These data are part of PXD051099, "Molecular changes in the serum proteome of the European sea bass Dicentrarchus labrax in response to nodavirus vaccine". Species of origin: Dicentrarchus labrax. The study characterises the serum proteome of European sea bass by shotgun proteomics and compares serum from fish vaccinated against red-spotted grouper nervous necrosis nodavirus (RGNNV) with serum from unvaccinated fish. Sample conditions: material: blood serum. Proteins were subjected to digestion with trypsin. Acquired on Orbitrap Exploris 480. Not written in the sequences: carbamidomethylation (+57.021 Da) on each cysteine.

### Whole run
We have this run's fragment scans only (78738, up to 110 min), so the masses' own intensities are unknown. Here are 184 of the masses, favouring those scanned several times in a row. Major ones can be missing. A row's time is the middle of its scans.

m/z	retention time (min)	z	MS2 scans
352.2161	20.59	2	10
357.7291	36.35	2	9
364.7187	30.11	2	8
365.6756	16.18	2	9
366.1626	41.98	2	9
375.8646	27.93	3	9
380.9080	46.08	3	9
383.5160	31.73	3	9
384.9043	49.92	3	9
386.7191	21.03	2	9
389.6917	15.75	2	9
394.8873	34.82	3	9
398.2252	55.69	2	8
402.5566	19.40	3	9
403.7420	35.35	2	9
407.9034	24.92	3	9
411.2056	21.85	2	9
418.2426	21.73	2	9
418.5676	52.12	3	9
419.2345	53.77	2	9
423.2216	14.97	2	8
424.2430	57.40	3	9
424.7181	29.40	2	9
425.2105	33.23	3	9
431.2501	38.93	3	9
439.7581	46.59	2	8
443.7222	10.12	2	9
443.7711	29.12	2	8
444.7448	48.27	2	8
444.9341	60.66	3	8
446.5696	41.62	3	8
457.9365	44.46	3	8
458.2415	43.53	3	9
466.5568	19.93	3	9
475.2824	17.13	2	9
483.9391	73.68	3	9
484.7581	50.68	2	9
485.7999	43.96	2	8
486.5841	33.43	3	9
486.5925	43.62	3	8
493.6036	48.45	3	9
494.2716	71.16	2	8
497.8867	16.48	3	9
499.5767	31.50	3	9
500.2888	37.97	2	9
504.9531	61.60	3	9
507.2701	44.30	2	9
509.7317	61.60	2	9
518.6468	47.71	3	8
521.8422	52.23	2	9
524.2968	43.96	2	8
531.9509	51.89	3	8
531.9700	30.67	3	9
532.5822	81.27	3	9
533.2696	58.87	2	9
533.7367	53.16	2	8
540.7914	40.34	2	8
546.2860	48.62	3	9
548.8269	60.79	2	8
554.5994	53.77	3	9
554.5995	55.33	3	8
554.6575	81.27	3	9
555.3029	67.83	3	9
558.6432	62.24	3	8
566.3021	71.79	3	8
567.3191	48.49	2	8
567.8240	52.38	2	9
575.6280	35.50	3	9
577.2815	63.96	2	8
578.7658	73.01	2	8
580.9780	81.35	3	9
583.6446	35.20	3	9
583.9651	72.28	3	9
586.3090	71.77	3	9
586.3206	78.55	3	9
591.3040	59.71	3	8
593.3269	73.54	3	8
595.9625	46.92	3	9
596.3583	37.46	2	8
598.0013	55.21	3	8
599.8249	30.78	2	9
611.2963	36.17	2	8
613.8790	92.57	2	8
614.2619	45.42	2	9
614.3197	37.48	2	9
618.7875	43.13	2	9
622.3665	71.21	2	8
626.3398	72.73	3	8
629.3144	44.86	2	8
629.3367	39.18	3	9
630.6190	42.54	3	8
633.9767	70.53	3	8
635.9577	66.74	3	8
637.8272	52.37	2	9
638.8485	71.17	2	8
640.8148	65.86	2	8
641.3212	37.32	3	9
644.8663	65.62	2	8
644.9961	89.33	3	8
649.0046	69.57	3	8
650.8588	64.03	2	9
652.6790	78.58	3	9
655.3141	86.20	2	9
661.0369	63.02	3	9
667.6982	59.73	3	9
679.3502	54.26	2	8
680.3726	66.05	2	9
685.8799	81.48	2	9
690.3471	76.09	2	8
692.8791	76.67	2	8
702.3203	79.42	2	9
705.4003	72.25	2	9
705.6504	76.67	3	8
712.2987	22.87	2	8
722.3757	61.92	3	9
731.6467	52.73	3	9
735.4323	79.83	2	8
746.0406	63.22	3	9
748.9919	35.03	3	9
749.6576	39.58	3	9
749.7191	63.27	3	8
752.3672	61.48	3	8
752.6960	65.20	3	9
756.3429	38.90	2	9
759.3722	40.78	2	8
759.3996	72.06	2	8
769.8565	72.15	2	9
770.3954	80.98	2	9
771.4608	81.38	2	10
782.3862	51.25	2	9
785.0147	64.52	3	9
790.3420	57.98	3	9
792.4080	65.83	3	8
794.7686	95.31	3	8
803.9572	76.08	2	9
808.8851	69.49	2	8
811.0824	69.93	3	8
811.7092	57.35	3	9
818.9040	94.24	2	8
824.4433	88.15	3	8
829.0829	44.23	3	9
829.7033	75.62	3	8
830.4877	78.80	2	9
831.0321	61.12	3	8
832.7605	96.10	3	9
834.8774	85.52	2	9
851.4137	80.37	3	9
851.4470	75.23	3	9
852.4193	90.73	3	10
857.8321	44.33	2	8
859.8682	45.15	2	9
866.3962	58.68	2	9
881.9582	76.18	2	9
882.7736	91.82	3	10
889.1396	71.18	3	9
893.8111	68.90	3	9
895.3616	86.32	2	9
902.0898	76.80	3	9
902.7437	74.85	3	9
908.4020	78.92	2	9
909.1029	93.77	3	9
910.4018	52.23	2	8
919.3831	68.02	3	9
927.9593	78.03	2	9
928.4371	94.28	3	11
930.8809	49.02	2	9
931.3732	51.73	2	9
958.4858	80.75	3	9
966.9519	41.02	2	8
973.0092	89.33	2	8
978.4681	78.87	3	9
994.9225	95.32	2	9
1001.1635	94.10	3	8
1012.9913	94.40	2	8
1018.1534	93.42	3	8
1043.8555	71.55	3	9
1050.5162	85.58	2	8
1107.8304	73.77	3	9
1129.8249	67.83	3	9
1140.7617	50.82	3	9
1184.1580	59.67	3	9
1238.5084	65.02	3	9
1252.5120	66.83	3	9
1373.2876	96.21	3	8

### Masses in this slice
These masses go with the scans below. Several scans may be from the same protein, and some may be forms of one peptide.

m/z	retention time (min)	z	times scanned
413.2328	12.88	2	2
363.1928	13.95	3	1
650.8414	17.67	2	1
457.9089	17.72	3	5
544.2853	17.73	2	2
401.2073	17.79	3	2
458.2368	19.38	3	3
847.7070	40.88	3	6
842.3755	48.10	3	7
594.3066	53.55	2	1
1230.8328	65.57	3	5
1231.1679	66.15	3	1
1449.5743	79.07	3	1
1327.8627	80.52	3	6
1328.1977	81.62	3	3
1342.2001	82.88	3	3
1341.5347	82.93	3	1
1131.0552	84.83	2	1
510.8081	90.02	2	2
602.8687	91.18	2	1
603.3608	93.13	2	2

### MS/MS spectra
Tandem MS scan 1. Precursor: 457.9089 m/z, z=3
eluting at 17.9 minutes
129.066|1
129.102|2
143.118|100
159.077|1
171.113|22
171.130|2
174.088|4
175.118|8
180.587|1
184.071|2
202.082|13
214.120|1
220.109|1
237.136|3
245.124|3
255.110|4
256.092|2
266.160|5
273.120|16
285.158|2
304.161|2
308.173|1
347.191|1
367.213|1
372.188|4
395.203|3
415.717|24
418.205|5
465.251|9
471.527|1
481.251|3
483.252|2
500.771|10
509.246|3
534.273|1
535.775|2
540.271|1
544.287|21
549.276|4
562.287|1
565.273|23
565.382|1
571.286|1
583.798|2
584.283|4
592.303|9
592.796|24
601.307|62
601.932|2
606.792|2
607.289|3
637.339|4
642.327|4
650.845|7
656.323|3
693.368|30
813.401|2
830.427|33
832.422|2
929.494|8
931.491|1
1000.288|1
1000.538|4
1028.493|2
Fragment ions: y1 (175.12), y2 (304.16), y3 (418.21), y4 (565.27), y5 (693.37), y5 2+ (347.19), y6 (830.43), y6 2+ (415.72), y7 (929.49), y7 2+ (465.25), y8 (1000.54), y8 2+ (500.77), y9 2+ (544.29), y10 2+ (601.31), y11 2+ (650.85), b2 (171.11), b3 (285.16), b4 (372.19), y6-NH3 (813.40), y9-NH3 2+ (535.78), y10-H2O 2+ (592.30), y10-NH3 2+ (592.80), y11-NH3 2+ (642.33), a2 (143.12), int(SA) (159.08), int(NS-CO) (174.09), int(NS-H2O) (184.07), int(NS) (202.08), int(VN) (214.12), int(VH) (237.14), int(NSA-H2O) (255.11), int(HK) (266.16), int(NSA) (273.12), int(AVH) (308.17), int(SAVH) (395.20)
Putative peptide: AVNSAVHKFNER
Certainty: firm

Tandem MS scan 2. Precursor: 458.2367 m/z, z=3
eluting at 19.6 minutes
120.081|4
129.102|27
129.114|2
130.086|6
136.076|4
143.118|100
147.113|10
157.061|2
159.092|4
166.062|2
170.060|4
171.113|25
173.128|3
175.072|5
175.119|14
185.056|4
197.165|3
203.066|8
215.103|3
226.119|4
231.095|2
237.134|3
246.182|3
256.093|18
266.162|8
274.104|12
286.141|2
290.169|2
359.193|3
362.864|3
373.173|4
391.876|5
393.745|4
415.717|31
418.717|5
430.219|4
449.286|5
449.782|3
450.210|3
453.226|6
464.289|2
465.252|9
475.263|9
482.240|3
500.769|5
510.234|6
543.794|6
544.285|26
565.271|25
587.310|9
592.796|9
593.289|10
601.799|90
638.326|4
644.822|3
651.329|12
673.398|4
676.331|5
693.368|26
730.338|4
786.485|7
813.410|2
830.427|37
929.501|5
Relative to scan 1, this peptide measures about 0.98 Da heavier. Shared peaks include scan 1's y4, y5, y6, y6 2+, y7, y7 2+, y8 2+ and y9 2+. Shifted by that mass, divided by the ion's charge: that scan's b3 to 286.14, b4 to 373.17, y10 2+ to 601.80, y11 2+ to 651.33.
Fragment ions: y1 (175.12), y4 (565.27), y5 (693.37), y6 (830.43), y6 2+ (415.72), y7 (929.50), y7 2+ (465.25), y8 2+ (500.77), y9 2+ (544.29), y10 2+ (601.80), y11 2+ (651.33), b2 (171.11), b3 (286.14), b4 (373.17), y10-H2O 2+ (592.80), y10-NH3 2+ (593.29), a2 (143.12), int(N(+0.98)S-CO) (175.07), int(N(+0.98)S-H2O) (185.06), int(N(+0.98)S) (203.07), int(VN(+0.98)) (215.10), int(VH) (237.13), int(N(+0.98)SA-H2O) (256.09), int(HK) (266.16), int(N(+0.98)SA) (274.10), immonium F (120.08), immonium R (129.11)
Putative peptide: AVN(+0.98)SAVHKFNER
Certainty: firm

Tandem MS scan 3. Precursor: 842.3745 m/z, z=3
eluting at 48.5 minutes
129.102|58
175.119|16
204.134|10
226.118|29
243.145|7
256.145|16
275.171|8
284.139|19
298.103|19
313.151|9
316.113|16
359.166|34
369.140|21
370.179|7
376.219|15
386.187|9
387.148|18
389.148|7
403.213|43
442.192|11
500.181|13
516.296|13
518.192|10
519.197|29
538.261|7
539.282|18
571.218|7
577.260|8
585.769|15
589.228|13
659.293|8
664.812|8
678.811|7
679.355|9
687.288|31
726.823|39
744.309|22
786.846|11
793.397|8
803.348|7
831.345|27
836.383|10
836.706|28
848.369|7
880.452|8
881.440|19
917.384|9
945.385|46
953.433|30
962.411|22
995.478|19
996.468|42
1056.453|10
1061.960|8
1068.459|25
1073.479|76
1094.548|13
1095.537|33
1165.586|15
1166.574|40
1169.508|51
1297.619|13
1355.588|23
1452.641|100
Fragment ions: y1 (175.12), y3 (403.21), y4 (516.30), y5 (679.36), y6 (793.40), y7 (953.43), y8 (1068.46), y9 (1169.51), y10 (1355.59), y11 (1452.64), y11 2+ (726.82), b3 (359.17), b4 (519.20), b6 (687.29), b7 (744.31), b8 (831.35), b9 (945.39), b10 (1073.48), b11 2+ (585.77), b12 2+ (678.81), b14 2+ (786.85), b18 2+ (1061.96), y3-NH3 (386.19), b10-NH3 (1056.45), b11-NH3 2+ (577.26), a6 (659.29), a8 (803.35), a9 (917.38), prec-NH3 3+ (836.71), int(PAG) (226.12), int(NK) (243.15), int(PW-CO) (256.15), int(PW) (284.14), int(PAGS) (313.15)
Putative peptide: RSDCPAGSNKPWTDCNYLPMR
Certainty: firm
Likely also present: EADAMAVDGGQVYTAGK (2+, m/z 841.89): y2 (204.13), y3 (275.17), b3 (316.11), y4 (376.22), b4 (387.15), b5 (518.19), y5 (539.28), b6 (589.23), y9 (880.45), y10 (995.48), y11 (1094.55), y12 (1165.59)

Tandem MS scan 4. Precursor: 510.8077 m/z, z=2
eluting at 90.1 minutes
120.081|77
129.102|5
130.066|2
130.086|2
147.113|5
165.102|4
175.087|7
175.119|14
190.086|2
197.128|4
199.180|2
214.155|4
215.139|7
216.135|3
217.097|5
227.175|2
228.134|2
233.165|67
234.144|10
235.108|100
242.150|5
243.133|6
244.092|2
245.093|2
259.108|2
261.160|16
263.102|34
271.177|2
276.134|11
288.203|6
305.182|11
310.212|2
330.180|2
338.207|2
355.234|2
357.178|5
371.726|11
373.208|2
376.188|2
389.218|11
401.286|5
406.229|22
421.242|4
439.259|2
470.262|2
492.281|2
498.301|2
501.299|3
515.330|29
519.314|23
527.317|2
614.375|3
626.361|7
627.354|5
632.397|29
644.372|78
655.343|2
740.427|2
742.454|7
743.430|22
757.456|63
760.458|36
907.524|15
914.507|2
Fragment ions: y1 (147.11), y2 (234.14), y3 (305.18), y4 (406.23), y5 (519.31), y6 (632.40), y7 (760.46), y8 (907.52), b2 (261.16), b3 (389.22), y1-H2O (129.10), y1-NH3 (130.09), y2-H2O (216.14), y5-H2O (501.30), y7-NH3 (743.43), y7-H2O 2+ (371.73), a2 (233.17), int(LT-H2O) (197.13), int(IL-CO) (199.18), int(QI-CO) (214.16), int(LT) (215.14), int(IL) (227.18), int(QI) (242.15), int(FQ) (276.13), int(QIL) (355.23), int(LTAS) (373.21), immonium F (120.08)
Putative peptide: LFQILTASK
Certainty: firm

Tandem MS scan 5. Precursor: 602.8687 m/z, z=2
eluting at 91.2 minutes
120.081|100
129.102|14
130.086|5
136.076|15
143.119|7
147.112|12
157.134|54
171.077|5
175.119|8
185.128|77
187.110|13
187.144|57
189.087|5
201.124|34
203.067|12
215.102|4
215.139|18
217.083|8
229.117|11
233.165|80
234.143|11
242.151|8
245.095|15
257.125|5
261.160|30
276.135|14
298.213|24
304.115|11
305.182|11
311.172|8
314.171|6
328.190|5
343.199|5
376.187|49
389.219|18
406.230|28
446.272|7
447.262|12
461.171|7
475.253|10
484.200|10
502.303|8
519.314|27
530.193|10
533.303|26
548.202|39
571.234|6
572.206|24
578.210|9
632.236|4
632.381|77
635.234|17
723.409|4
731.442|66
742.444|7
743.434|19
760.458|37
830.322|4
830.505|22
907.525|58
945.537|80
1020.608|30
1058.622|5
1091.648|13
Against scan 4, this peptide measures about 184.12 Da heavier. Recurring here: that scan's y1, y2, y3, y4, y5, y7 and y8.
Fragment ions: y1 (147.11), y2 (234.14), y3 (305.18), y4 (406.23), y5 (519.31), y7 (760.46), y8 (907.53), y9 (1020.61), y10 (1091.65), b2 (185.13), b3 (298.21), b10 (1058.62), y1-H2O (129.10), y1-NH3 (130.09), y7-H2O (742.44), y7-NH3 (743.43), a2 (157.13), int(LFQ) (389.22), int(LFQI) (502.30), immonium F (120.08)
Putative peptide: LALFQILTASK
Certainty: firm
Likely also present: FLDVVVSALSR (2+, m/z 603.35): y1 (175.12), b2 (261.16), b3 (376.19), y4 (446.27), b4 (475.25), y5 (533.30), y7 (731.44), y8 (830.51), y9 (945.54)

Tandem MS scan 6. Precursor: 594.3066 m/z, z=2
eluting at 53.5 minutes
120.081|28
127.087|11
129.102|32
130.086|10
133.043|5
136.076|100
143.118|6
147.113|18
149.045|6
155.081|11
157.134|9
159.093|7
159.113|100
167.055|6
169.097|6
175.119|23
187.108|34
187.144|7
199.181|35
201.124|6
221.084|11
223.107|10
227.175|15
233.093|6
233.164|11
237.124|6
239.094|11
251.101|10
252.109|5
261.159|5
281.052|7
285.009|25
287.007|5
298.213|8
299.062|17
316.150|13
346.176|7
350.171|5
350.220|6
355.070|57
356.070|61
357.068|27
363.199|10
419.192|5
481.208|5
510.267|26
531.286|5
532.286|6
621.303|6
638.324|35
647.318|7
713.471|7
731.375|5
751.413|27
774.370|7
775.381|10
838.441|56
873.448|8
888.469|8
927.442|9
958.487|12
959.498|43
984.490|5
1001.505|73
Fragment ions: y1 (175.12), y3 (363.20), y4 (510.27), y5 (638.32), y6 (751.41), y7 (838.44), y8 (1001.51), b2 (187.11), b3 (350.17), y3-NH3 (346.18), y5-NH3 (621.30), b2-H2O (169.10), b4-H2O (419.19), a2 (159.11), int(SL) (201.12), int(YS-CO) (223.11), int(YS-H2O) (233.09), int(YS) (251.10), immonium F (120.08), immonium Y (136.08)
Putative peptide: SVYSLQFTSR
Certainty: firm

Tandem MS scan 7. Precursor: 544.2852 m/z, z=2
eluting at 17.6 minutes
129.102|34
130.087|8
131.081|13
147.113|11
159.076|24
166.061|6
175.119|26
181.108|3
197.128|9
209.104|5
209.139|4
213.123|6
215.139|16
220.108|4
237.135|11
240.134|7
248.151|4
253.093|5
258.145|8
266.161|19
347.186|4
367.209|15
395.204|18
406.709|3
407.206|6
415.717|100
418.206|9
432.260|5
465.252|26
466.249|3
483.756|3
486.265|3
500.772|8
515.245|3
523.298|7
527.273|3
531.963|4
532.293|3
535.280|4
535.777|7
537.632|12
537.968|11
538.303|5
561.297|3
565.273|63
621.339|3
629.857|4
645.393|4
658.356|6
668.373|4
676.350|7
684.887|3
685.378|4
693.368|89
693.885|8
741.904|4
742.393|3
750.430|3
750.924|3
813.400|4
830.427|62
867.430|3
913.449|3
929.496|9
Relative to scan 1, the neutral mass is about 284.15 Da lighter. The peaks in common include scan 1's y4, y5, y5 2+, y6, y6 2+, y7, y7 2+ and y8 2+.
Fragment ions: y1 (175.12), y3 (418.21), y4 (565.27), y5 (693.37), y5 2+ (347.19), y6 (830.43), y6 2+ (415.72), y7 (929.50), y7 2+ (465.25), y8 2+ (500.77), b2 (159.08), b3 (258.15), b4 (395.20), b5 (523.30), b8 (913.45), y6-NH3 (813.40), y6-H2O 2+ (406.71), y6-NH3 2+ (407.21), b3-H2O (240.13), a2 (131.08), a4 (367.21), prec-H2O 2+ (535.28), prec-NH3 2+ (535.78), int(VH-CO) (209.14), int(VH) (237.14), int(HK) (266.16), int(HKFN) (527.27)
Putative peptide: SAVHKFNER
Certainty: firm

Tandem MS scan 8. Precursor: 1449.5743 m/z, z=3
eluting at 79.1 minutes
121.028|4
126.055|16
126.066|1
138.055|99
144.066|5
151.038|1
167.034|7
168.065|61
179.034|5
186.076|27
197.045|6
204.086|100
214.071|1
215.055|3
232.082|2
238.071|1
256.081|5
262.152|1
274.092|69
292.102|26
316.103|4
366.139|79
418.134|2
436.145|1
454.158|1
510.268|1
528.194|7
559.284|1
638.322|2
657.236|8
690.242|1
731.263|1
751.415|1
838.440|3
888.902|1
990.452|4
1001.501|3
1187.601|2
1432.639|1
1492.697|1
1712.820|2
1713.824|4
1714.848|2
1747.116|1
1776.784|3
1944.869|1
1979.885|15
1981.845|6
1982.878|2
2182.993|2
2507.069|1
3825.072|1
Fragment ions: y2 (262.15), y4 (510.27), y5 (638.32), y6 (751.42), y7 (838.44), y8 (1001.50), y10 (1187.60), oxonium HexNAc fragment (138.06), oxonium HexNAc fragment (144.07), oxonium HexNAc-2H2O (168.07), oxonium HexNAc-H2O (186.08), oxonium HexNAc (204.09), oxonium NeuAc-H2O (274.09), oxonium NeuAc (292.10), oxonium HexHexNAc (366.14), oxonium Hex2HexNAc (528.19), oxonium HexHexNAcNeuAc (657.24), Y0 2+ (888.90), Y1 2+ (990.45), Y0 (1776.78), Y1 (1979.89), Y2 (2182.99), Y4 (2507.07)
Putative peptide: SEN(+2569.90)GSDSVYSLQFTSR
Certainty: good

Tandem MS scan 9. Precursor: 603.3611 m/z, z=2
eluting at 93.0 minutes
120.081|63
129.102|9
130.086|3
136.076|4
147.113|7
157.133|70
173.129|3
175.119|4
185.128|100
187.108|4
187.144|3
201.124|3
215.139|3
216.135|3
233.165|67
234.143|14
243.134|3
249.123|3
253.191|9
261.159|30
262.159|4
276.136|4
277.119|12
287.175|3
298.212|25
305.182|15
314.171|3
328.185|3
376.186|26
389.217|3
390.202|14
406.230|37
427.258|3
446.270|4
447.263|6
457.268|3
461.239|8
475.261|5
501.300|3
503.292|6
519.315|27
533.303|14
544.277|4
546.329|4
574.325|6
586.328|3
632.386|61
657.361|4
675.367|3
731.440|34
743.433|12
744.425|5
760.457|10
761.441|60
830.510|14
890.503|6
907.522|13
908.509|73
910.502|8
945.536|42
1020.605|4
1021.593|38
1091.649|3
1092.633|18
Relative to scan 5, this peptide measures about 0.98 Da heavier. The peaks in common include that scan's b2, b3, y1, y2, y3, y4 and y5. Shifted by that mass: scan 5's y7 to 761.44, y8 to 908.51, y9 to 1021.59, y10 to 1092.63.
Fragment ions: y1 (147.11), y2 (234.14), y3 (305.18), y4 (406.23), y5 (519.32), y7 (761.44), y8 (908.51), y9 (1021.59), y10 (1092.63), b2 (185.13), b3 (298.21), b5 (574.33), y1-H2O (129.10), y1-NH3 (130.09), y2-H2O (216.14), y3-H2O (287.18), y5-H2O (501.30), y7-H2O (743.43), y8-H2O (890.50), a2 (157.13), a5 (546.33), int(LT-CO) (187.14), int(LT) (215.14), int(LF-CO) (233.17), int(Q(+0.98)I) (243.13), int(FQ(+0.98)-CO) (249.12), int(LF) (261.16), int(FQ(+0.98)) (277.12), int(LFQ(+0.98)) (390.20), int(Q(+0.98)ILT) (457.27), int(ALFQ(+0.98)) (461.24), immonium F (120.08)
Putative peptide: LALFQ(+0.98)ILTASK
Certainty: firm

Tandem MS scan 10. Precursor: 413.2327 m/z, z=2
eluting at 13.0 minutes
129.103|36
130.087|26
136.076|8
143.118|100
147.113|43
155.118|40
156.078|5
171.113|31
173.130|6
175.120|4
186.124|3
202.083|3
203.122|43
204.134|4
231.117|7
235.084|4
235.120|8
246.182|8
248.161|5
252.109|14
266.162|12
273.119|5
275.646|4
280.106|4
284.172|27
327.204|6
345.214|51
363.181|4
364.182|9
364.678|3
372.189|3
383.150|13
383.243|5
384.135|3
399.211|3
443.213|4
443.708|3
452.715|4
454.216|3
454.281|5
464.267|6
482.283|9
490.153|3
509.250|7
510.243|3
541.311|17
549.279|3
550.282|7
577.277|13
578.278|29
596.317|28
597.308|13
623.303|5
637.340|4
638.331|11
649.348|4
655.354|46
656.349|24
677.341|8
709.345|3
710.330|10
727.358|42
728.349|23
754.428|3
Relative to scan 1, the neutral mass is about 546.25 Da lighter. Recurring here: that scan's b2 and b4. Moved by the same mass: scan 1's y5 to 147.11 (y1 here), y6 to 284.17 (y2 here), y7 to 383.24 (y3 here), y8 to 454.28 (y4 here).
Fragment ions: y1 (147.11), y2 (284.17), y3 (383.24), y4 (454.28), y5 (541.31), y6 (655.35), y7 (754.43), b2 (171.11), b4 (372.19), y1-H2O (129.10), y1-NH3 (130.09), y2-H2O (266.16), y6-H2O (637.34), y6-NH3 (638.33), a2 (143.12), int(NSA) (273.12)
Putative peptide: AVNSAVHK
Certainty: firm

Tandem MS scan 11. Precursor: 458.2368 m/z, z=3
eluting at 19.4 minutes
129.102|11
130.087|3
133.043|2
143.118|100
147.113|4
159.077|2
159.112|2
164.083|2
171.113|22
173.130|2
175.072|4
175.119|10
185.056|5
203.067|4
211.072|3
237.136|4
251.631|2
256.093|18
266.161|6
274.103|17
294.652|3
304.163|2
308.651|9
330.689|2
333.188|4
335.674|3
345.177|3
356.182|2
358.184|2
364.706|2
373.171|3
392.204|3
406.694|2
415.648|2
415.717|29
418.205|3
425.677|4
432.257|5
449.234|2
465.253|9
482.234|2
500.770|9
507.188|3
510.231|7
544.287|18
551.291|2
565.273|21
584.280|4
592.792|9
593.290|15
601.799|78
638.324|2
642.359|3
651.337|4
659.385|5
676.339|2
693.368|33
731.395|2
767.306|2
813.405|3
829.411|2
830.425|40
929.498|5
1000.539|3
Same precursor as scan 2 and at about the same time. Shared peaks include scan 2's y6, y6 2+, y7, y7 2+, y8 2+, y9 2+, y10 2+ and y11 2+.
Fragment ions: y1 (175.12), y2 (304.16), y3 (418.21), y4 (565.27), y5 (693.37), y6 (830.43), y6 2+ (415.72), y7 (929.50), y7 2+ (465.25), y8 (1000.54), y8 2+ (500.77), y9 2+ (544.29), y10 2+ (601.80), y11 2+ (651.34), b2 (171.11), b4 (373.17), y5-NH3 (676.34), y6-NH3 (813.41), y10-H2O 2+ (592.79), y10-NH3 2+ (593.29), a2 (143.12), a4 (345.18), int(SA) (159.08), int(N(+0.98)S-CO) (175.07), int(N(+0.98)S-H2O) (185.06), int(N(+0.98)S) (203.07), int(VH) (237.14), int(N(+0.98)SA-H2O) (256.09), int(HK) (266.16), int(N(+0.98)SA) (274.10)
Putative peptide: AVN(+0.98)SAVHKFNER
Certainty: firm

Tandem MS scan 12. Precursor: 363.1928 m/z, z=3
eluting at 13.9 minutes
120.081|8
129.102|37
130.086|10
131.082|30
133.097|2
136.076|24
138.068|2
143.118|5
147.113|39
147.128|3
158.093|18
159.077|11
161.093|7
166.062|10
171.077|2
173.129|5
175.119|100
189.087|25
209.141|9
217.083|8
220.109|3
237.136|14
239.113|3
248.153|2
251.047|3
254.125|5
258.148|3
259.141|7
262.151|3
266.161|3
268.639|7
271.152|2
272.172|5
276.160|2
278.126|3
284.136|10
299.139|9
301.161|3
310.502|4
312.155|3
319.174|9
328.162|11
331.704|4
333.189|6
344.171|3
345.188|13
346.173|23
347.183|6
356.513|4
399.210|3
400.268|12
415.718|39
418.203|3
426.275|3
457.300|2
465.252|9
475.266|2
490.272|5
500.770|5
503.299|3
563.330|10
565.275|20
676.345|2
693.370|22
Same neutral mass as scan 7, in a different charge state, but 4 min earlier. The peaks in common include scan 7's b3, y1, y3, y4, y5, y6 2+, y7 2+ and y8 2+.
Fragment ions: y1 (175.12), y3 (418.20), y4 (565.28), y5 (693.37), y6 2+ (415.72), y7 2+ (465.25), y7 3+ (310.50), y8 2+ (500.77), b2 (159.08), b3 (258.15), b5 2+ (262.15), y1-NH3 (158.09), y5-NH3 (676.35), a2 (131.08), int(VH-CO) (209.14), int(VH) (237.14), int(HK) (266.16), immonium F (120.08)
Putative peptide: SAVHKFNER
Certainty: firm

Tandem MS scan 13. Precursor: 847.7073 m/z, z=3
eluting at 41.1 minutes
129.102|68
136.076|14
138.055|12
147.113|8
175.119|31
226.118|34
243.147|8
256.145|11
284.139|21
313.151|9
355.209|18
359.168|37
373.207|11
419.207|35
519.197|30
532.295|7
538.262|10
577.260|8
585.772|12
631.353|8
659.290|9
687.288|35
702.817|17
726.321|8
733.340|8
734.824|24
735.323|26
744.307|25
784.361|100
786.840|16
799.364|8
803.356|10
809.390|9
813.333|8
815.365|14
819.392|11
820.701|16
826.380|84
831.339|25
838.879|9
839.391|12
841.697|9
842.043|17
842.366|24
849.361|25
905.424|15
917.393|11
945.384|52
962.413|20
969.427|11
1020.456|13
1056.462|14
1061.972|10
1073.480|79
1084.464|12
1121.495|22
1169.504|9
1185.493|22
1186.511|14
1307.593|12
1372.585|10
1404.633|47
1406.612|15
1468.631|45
Compared with scan 3, this peptide measures about 16.00 Da heavier. Shared peaks include that scan's b6, b7, b8, b9, b10, b11 2+, b14 2+ and y1. Moved by the same mass: that scan's y3 to 419.21, y4 to 532.30, y6 to 809.39, y7 to 969.43, y8 to 1084.46.
Fragment ions: y1 (175.12), y3 (419.21), y4 (532.30), y6 (809.39), y7 (969.43), y8 (1084.46), y9 (1185.49), y11 (1468.63), y11 2+ (734.82), b3 (359.17), b4 (519.20), b6 (687.29), b7 (744.31), b8 (831.34), b9 (945.38), b10 (1073.48), b11 2+ (585.77), b14 2+ (786.84), y3-CH4SO (355.21), y5-CH4SO (631.35), y7-CH4SO (905.42), y8-CH4SO (1020.46), y11-CH4SO (1404.63), y11-CH4SO 2+ (702.82), b8-H2O (813.33), b10-NH3 (1056.46), b11-NH3 2+ (577.26), a6 (659.29), a9 (917.39), prec-CH4SO 3+ (826.38), prec-H2O 3+ (841.70), int(PAG) (226.12), int(NK) (243.15), int(PW-CO) (256.15), int(PW) (284.14), int(PAGS) (313.15), immonium Y (136.08), y11 2+ isotope (735.32)
Putative peptide: RSDCPAGSNKPWTDCNYLPM(+15.99)R
Certainty: firm

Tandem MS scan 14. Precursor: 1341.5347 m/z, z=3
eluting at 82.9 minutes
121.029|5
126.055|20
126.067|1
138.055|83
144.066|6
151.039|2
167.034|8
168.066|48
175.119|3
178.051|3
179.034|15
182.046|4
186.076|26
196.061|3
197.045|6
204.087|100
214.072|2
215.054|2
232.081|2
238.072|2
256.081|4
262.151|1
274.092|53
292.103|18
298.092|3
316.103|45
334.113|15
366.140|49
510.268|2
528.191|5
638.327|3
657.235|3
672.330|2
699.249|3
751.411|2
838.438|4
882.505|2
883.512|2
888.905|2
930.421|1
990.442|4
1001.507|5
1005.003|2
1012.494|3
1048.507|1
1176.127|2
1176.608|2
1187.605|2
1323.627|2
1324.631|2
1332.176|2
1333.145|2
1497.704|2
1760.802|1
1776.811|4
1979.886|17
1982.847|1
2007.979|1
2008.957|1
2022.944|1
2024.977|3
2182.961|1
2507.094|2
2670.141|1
Fragment ions: y1 (175.12), y2 (262.15), y4 (510.27), y5 (638.33), y6 (751.41), y7 (838.44), y8 (1001.51), y10 (1187.61), oxonium HexNAc fragment (138.06), oxonium HexNAc fragment (144.07), oxonium HexNAc-2H2O (168.07), oxonium HexNAc-H2O (186.08), oxonium HexNAc (204.09), oxonium NeuAc-H2O (274.09), oxonium NeuAc (292.10), oxonium HexHexNAc (366.14), oxonium Hex2HexNAc (528.19), oxonium HexHexNAcNeuAc (657.24), Y0 2+ (888.91), Y1 2+ (990.44), Y0 (1776.81), Y1 (1979.89), Y2 (2182.96)
Putative peptide: SEN(+2245.80)GSDSVYSLQFTSR
Certainty: good

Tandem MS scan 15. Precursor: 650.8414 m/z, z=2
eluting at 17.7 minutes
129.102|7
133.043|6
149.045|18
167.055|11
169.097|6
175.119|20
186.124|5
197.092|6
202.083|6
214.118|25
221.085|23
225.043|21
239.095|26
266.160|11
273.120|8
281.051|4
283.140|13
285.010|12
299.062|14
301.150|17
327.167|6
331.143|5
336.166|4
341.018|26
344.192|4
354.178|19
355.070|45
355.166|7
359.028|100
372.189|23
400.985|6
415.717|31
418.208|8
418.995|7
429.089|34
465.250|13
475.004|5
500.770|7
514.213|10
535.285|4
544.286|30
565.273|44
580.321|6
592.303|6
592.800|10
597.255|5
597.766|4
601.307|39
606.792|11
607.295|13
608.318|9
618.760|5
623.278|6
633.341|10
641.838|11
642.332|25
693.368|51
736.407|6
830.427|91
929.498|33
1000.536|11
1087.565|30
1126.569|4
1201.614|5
Against scan 1, the neutral mass is about 71.04 Da lighter. The peaks in common include that scan's y6, y6 2+, y7, y7 2+, y8, y8 2+, y9 2+ and y10 2+. Moved by the same mass: that scan's b3 to 214.12 (b2 here), b4 to 301.15 (b3 here).
Fragment ions: y1 (175.12), y3 (418.21), y4 (565.27), y5 (693.37), y6 (830.43), y6 2+ (415.72), y7 (929.50), y7 2+ (465.25), y8 (1000.54), y8 2+ (500.77), y9 (1087.57), y9 2+ (544.29), y10 (1201.61), y10 2+ (601.31), b2 (214.12), b3 (301.15), b4 (372.19), b6 (608.32), b7 (736.41), b10 (1126.57), y9-H2O 2+ (535.29), y10-H2O 2+ (592.30), y10-NH3 2+ (592.80), b2-NH3 (197.09), b3-H2O (283.14), b4-H2O (354.18), b4-NH3 (355.17), a2 (186.12), a4 (344.19), a6 (580.32), prec-H2O 2+ (641.84), prec-NH3 2+ (642.33), int(NS) (202.08), int(HK) (266.16), int(NSA) (273.12)
Putative peptide: VNSAVHKFNER
Certainty: firm

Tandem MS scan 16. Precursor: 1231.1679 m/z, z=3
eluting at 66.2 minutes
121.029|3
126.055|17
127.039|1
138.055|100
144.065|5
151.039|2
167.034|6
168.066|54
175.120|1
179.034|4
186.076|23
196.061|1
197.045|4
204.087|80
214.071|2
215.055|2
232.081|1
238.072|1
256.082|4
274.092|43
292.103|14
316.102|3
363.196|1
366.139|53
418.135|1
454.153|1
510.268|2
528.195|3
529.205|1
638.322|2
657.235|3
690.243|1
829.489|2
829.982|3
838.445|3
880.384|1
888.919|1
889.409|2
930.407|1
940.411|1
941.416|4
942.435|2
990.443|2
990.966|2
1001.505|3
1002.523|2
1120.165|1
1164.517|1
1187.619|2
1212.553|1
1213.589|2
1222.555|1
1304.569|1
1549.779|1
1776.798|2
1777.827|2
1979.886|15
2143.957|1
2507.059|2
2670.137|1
Fragment ions: y1 (175.12), y3 (363.20), y4 (510.27), y5 (638.32), y7 (838.45), y8 (1001.51), y10 (1187.62), oxonium HexNAc fragment (138.06), oxonium HexNAc fragment (144.07), oxonium HexNAc-2H2O (168.07), oxonium HexNAc-H2O (186.08), oxonium HexNAc (204.09), oxonium NeuAc-H2O (274.09), oxonium NeuAc (292.10), oxonium HexHexNAc (366.14), oxonium Hex2HexNAc (528.20), oxonium HexHexNAcNeuAc (657.24), Y0 2+ (888.92), Y1 2+ (990.44), Y0 (1776.80), Y1 (1979.89), Y4 (2507.06)
Putative peptide: SEN(+1913.68)GSDSVYSLQFTSR picked at isotope +1
Certainty: good

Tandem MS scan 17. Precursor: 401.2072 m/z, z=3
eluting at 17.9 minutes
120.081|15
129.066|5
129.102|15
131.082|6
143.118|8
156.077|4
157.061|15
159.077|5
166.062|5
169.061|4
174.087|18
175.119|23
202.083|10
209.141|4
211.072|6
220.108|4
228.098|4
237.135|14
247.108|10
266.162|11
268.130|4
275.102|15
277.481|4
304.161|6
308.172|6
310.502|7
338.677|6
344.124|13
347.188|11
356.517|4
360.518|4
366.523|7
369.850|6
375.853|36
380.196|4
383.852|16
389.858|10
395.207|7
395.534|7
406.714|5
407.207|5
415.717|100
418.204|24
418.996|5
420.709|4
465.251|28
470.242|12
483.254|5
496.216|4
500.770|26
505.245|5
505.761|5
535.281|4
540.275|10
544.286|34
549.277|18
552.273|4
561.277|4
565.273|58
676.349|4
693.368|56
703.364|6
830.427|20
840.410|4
Against scan 15, this peptide measures about 99.07 Da lighter. Shared peaks include scan 15's y3, y4, y5, y6, y6 2+, y7 2+, y8 2+ and y9 2+. Moved by the same mass: that scan's b3 to 202.08 (b2 here).
Fragment ions: y1 (175.12), y2 (304.16), y3 (418.20), y4 (565.27), y5 (693.37), y5 2+ (347.19), y6 (830.43), y6 2+ (415.72), y7 2+ (465.25), y7 3+ (310.50), y8 2+ (500.77), y9 2+ (544.29), b2 (202.08), y5-NH3 2+ (338.68), y6-H2O 2+ (406.71), y6-NH3 2+ (407.21), y9-H2O 2+ (535.28), b9-H2O 2+ (505.25), a2 (174.09), prec-H2O 3+ (395.21), prec-NH3 3+ (395.53), int(SA-CO) (131.08), int(SA) (159.08), int(VH-CO) (209.14), int(VH) (237.14), int(HK) (266.16), int(AVH) (308.17), immonium F (120.08)
Putative peptide: NSAVHKFNER
Certainty: firm

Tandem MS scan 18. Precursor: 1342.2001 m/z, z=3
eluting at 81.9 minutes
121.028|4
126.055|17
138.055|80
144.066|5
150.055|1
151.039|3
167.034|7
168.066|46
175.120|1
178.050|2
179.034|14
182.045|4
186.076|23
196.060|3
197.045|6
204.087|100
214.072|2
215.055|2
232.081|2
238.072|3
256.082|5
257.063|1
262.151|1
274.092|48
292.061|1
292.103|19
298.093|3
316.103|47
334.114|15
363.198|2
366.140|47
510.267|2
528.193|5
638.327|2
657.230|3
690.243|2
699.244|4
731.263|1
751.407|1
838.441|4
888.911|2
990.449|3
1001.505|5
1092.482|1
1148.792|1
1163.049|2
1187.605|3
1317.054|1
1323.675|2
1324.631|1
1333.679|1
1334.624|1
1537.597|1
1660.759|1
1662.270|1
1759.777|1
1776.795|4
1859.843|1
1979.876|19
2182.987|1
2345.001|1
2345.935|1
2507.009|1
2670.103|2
Fragment ions: y1 (175.12), y2 (262.15), y3 (363.20), y4 (510.27), y5 (638.33), y6 (751.41), y7 (838.44), y8 (1001.51), y10 (1187.61), oxonium HexNAc fragment (138.06), oxonium HexNAc fragment (144.07), oxonium HexNAc-2H2O (168.07), oxonium HexNAc-H2O (186.08), oxonium HexNAc (204.09), oxonium NeuAc-H2O (274.09), oxonium NeuAc (292.10), oxonium HexHexNAc (366.14), oxonium Hex2HexNAc (528.19), oxonium HexHexNAcNeuAc (657.23), Y0 2+ (888.91), Y1 2+ (990.45), Y0 (1776.80), Y1 (1979.88), Y3 (2345.00)
Putative peptide: SEN(+2245.80)GSDSVYSLQFTSR picked at isotope +2
Certainty: good

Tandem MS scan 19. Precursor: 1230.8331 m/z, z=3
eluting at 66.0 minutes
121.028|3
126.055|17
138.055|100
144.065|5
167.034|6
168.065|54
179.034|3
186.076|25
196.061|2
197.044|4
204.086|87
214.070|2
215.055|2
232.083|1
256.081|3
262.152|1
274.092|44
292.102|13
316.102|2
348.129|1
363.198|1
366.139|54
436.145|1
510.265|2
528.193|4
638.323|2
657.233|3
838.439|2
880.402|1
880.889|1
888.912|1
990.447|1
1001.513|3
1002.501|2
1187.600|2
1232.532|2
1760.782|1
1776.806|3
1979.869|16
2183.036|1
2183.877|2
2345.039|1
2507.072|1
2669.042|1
Fragment ions: y2 (262.15), y3 (363.20), y4 (510.27), y5 (638.32), y7 (838.44), y10 (1187.60), oxonium HexNAc fragment (138.06), oxonium HexNAc fragment (144.07), oxonium HexNAc-2H2O (168.07), oxonium HexNAc-H2O (186.08), oxonium HexNAc (204.09), oxonium NeuAc-H2O (274.09), oxonium NeuAc (292.10), oxonium HexHexNAc (366.14), oxonium Hex2HexNAc (528.19), oxonium HexHexNAcNeuAc (657.23), Y1 2+ (990.45), Y0 (1776.81), Y1 (1979.87), Y4 (2507.07)
Putative peptide: SEN(+1913.68)GSDSVYSLQFTSR
Certainty: good

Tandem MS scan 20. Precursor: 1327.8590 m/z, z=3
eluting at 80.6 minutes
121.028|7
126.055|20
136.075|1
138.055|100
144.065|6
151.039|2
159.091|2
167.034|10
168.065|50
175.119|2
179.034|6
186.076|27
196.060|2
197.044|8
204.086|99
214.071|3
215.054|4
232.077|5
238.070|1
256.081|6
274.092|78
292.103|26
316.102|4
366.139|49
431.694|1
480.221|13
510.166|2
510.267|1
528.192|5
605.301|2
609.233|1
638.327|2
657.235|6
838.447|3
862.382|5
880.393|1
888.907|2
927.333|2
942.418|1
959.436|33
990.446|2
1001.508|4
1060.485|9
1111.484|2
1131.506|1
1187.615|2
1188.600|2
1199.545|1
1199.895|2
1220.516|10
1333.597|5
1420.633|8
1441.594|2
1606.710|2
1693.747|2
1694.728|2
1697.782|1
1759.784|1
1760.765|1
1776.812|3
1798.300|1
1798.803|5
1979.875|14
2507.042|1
Fragment ions: y1 (175.12), y4 (510.27), y5 (638.33), y7 (838.45), y8 (1001.51), y10 (1187.62), oxonium HexNAc fragment (138.06), oxonium HexNAc fragment (144.07), oxonium HexNAc-2H2O (168.07), oxonium HexNAc-H2O (186.08), oxonium HexNAc (204.09), oxonium NeuAc-H2O (274.09), oxonium NeuAc (292.10), oxonium HexHexNAc (366.14), oxonium Hex2HexNAc (528.19), oxonium HexHexNAcNeuAc (657.24), Y0 2+ (888.91), Y1 2+ (990.45), Y0 (1776.81), Y1 (1979.88), Y4 (2507.04), immonium Y (136.08)
Putative peptide: SEN(+2204.77)GSDSVYSLQFTSR
Certainty: good

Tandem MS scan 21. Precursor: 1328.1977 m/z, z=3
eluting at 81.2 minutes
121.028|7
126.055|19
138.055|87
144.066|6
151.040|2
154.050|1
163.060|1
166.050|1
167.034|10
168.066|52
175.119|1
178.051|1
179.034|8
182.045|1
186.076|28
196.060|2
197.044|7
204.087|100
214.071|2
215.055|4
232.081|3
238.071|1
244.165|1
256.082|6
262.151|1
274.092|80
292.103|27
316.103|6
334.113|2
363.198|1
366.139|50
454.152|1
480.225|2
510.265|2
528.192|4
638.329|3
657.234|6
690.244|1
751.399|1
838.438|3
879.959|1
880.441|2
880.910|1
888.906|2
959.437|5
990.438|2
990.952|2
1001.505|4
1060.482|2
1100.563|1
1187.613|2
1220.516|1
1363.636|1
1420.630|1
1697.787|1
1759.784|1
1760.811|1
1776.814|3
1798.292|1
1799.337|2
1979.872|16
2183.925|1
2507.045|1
Fragment ions: y1 (175.12), y2 (262.15), y3 (363.20), y4 (510.27), y5 (638.33), y6 (751.40), y7 (838.44), y8 (1001.51), y9 (1100.56), y10 (1187.61), oxonium HexNAc fragment (138.06), oxonium HexNAc fragment (144.07), oxonium HexNAc-2H2O (168.07), oxonium HexNAc-H2O (186.08), oxonium HexNAc (204.09), oxonium NeuAc-H2O (274.09), oxonium NeuAc (292.10), oxonium HexHexNAc (366.14), oxonium Hex2HexNAc (528.19), oxonium HexHexNAcNeuAc (657.23), Y0 2+ (888.91), Y1 2+ (990.44), Y0 (1776.81), Y1 (1979.87), Y4 (2507.05)
Putative peptide: SEN(+2204.77)GSDSVYSLQFTSR picked at isotope +1
Certainty: good

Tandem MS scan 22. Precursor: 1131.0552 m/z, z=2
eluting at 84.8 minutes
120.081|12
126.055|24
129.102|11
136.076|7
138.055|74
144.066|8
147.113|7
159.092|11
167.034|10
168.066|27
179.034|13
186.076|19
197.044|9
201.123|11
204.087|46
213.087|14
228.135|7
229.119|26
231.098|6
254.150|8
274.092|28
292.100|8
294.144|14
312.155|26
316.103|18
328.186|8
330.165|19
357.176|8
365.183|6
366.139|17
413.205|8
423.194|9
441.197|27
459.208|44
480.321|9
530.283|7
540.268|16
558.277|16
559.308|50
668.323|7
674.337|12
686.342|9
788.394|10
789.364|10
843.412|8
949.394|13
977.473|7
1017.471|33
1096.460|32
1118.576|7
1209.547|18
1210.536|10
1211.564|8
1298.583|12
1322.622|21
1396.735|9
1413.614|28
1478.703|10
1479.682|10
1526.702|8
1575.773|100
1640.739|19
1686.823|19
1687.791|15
Fragment ions: y1 (147.11), y5 (559.31), y6 (674.34), y7 (789.36), y8 (949.39), y9 (1096.46), y10 (1209.55), y11 (1322.62), y14 (1575.77), y14 2+ (788.39), b2 (231.10), b3 (330.17), b4 (459.21), b5 (558.28), b6 (686.34), y1-H2O (129.10), y15-NH3 (1686.82), y15-H2O 2+ (843.41), b2-H2O (213.09), b3-H2O (312.16), b4-H2O (441.20), b5-H2O (540.27), b6-H2O (668.32), a5 (530.28), int(TV) (201.12), int(VQ) (228.14), int(VE) (229.12), int(PGV) (254.15), int(VEV) (328.19), int(EVQ) (357.18), int(PSVE) (413.21), int(PGVLI) (480.32), immonium F (120.08)
Putative peptide: ETVEVQPGVLIFCDDPSVEK
Certainty: firm

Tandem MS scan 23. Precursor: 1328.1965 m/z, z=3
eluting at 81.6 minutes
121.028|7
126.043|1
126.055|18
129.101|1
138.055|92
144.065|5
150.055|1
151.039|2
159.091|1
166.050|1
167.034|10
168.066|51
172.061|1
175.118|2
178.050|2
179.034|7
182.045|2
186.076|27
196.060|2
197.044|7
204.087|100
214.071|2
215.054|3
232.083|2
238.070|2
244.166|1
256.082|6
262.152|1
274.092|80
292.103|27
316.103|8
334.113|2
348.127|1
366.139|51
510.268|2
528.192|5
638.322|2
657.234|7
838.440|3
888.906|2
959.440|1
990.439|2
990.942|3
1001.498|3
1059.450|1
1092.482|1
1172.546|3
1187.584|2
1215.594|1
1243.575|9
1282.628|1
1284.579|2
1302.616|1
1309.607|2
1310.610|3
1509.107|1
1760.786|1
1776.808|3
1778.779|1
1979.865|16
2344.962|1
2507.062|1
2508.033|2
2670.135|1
Fragment ions: y1 (175.12), y2 (262.15), y4 (510.27), y5 (638.32), y7 (838.44), y8 (1001.50), y10 (1187.58), y11 (1302.62), oxonium HexNAc fragment (138.06), oxonium HexNAc fragment (144.07), oxonium HexNAc-2H2O (168.07), oxonium HexNAc-H2O (186.08), oxonium HexNAc (204.09), oxonium NeuAc-H2O (274.09), oxonium NeuAc (292.10), oxonium HexHexNAc (366.14), oxonium Hex2HexNAc (528.19), oxonium HexHexNAcNeuAc (657.23), Y0 2+ (888.91), Y1 2+ (990.44), Y0 (1776.81), Y1 (1979.87), Y4 (2507.06), Y1 2+ isotope (990.94)
Putative peptide: SEN(+2204.77)GSDSVYSLQFTSR picked at isotope +1
Certainty: good

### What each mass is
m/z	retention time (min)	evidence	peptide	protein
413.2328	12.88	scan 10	AVNSAVHK	kng1
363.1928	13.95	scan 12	SAVHKFNER	kng1
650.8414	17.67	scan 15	VNSAVHKFNER	kng1
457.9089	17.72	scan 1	AVNSAVHKFNER	kng1
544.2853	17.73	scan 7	SAVHKFNER	kng1
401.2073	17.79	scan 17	NSAVHKFNER	kng1
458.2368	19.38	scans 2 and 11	AVN(+0.98)SAVHKFNER	kng1
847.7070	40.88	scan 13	RSDCPAGSNKPWTDCNYLPM(+15.99)R	kng1
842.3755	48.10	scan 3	RSDCPAGSNKPWTDCNYLPMR	kng1
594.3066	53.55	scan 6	SVYSLQFTSR	kng1
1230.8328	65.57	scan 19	SEN(+1913.68)GSDSVYSLQFTSR	kng1
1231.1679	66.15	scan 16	SEN(+1913.68)GSDSVYSLQFTSR picked at isotope +1	kng1
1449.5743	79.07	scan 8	SEN(+2569.90)GSDSVYSLQFTSR	kng1
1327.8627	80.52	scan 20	SEN(+2204.77)GSDSVYSLQFTSR	kng1
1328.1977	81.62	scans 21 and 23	SEN(+2204.77)GSDSVYSLQFTSR picked at isotope +1	kng1
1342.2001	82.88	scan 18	SEN(+2245.80)GSDSVYSLQFTSR picked at isotope +2	kng1
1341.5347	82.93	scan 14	SEN(+2245.80)GSDSVYSLQFTSR	kng1
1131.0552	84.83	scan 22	ETVEVQPGVLIFCDDPSVEK	kng1
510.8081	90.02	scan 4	LFQILTASK	kng1
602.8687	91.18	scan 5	LALFQILTASK	kng1
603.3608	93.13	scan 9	LALFQ(+0.98)ILTASK	kng1

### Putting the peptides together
- Scans 1, 2, 3, 4, 5, 6, 7, 8, 9, 10, 11, 12, 13, 14, 15, 16, 17, 18, 19, 20, 21, 22 and 23: 11 peptides of Cystatin kininogen-type domain-containing protein (kng1, A0A8P4KQN8). These scans cover residues 100-131 and 138-185 of its 449 residues.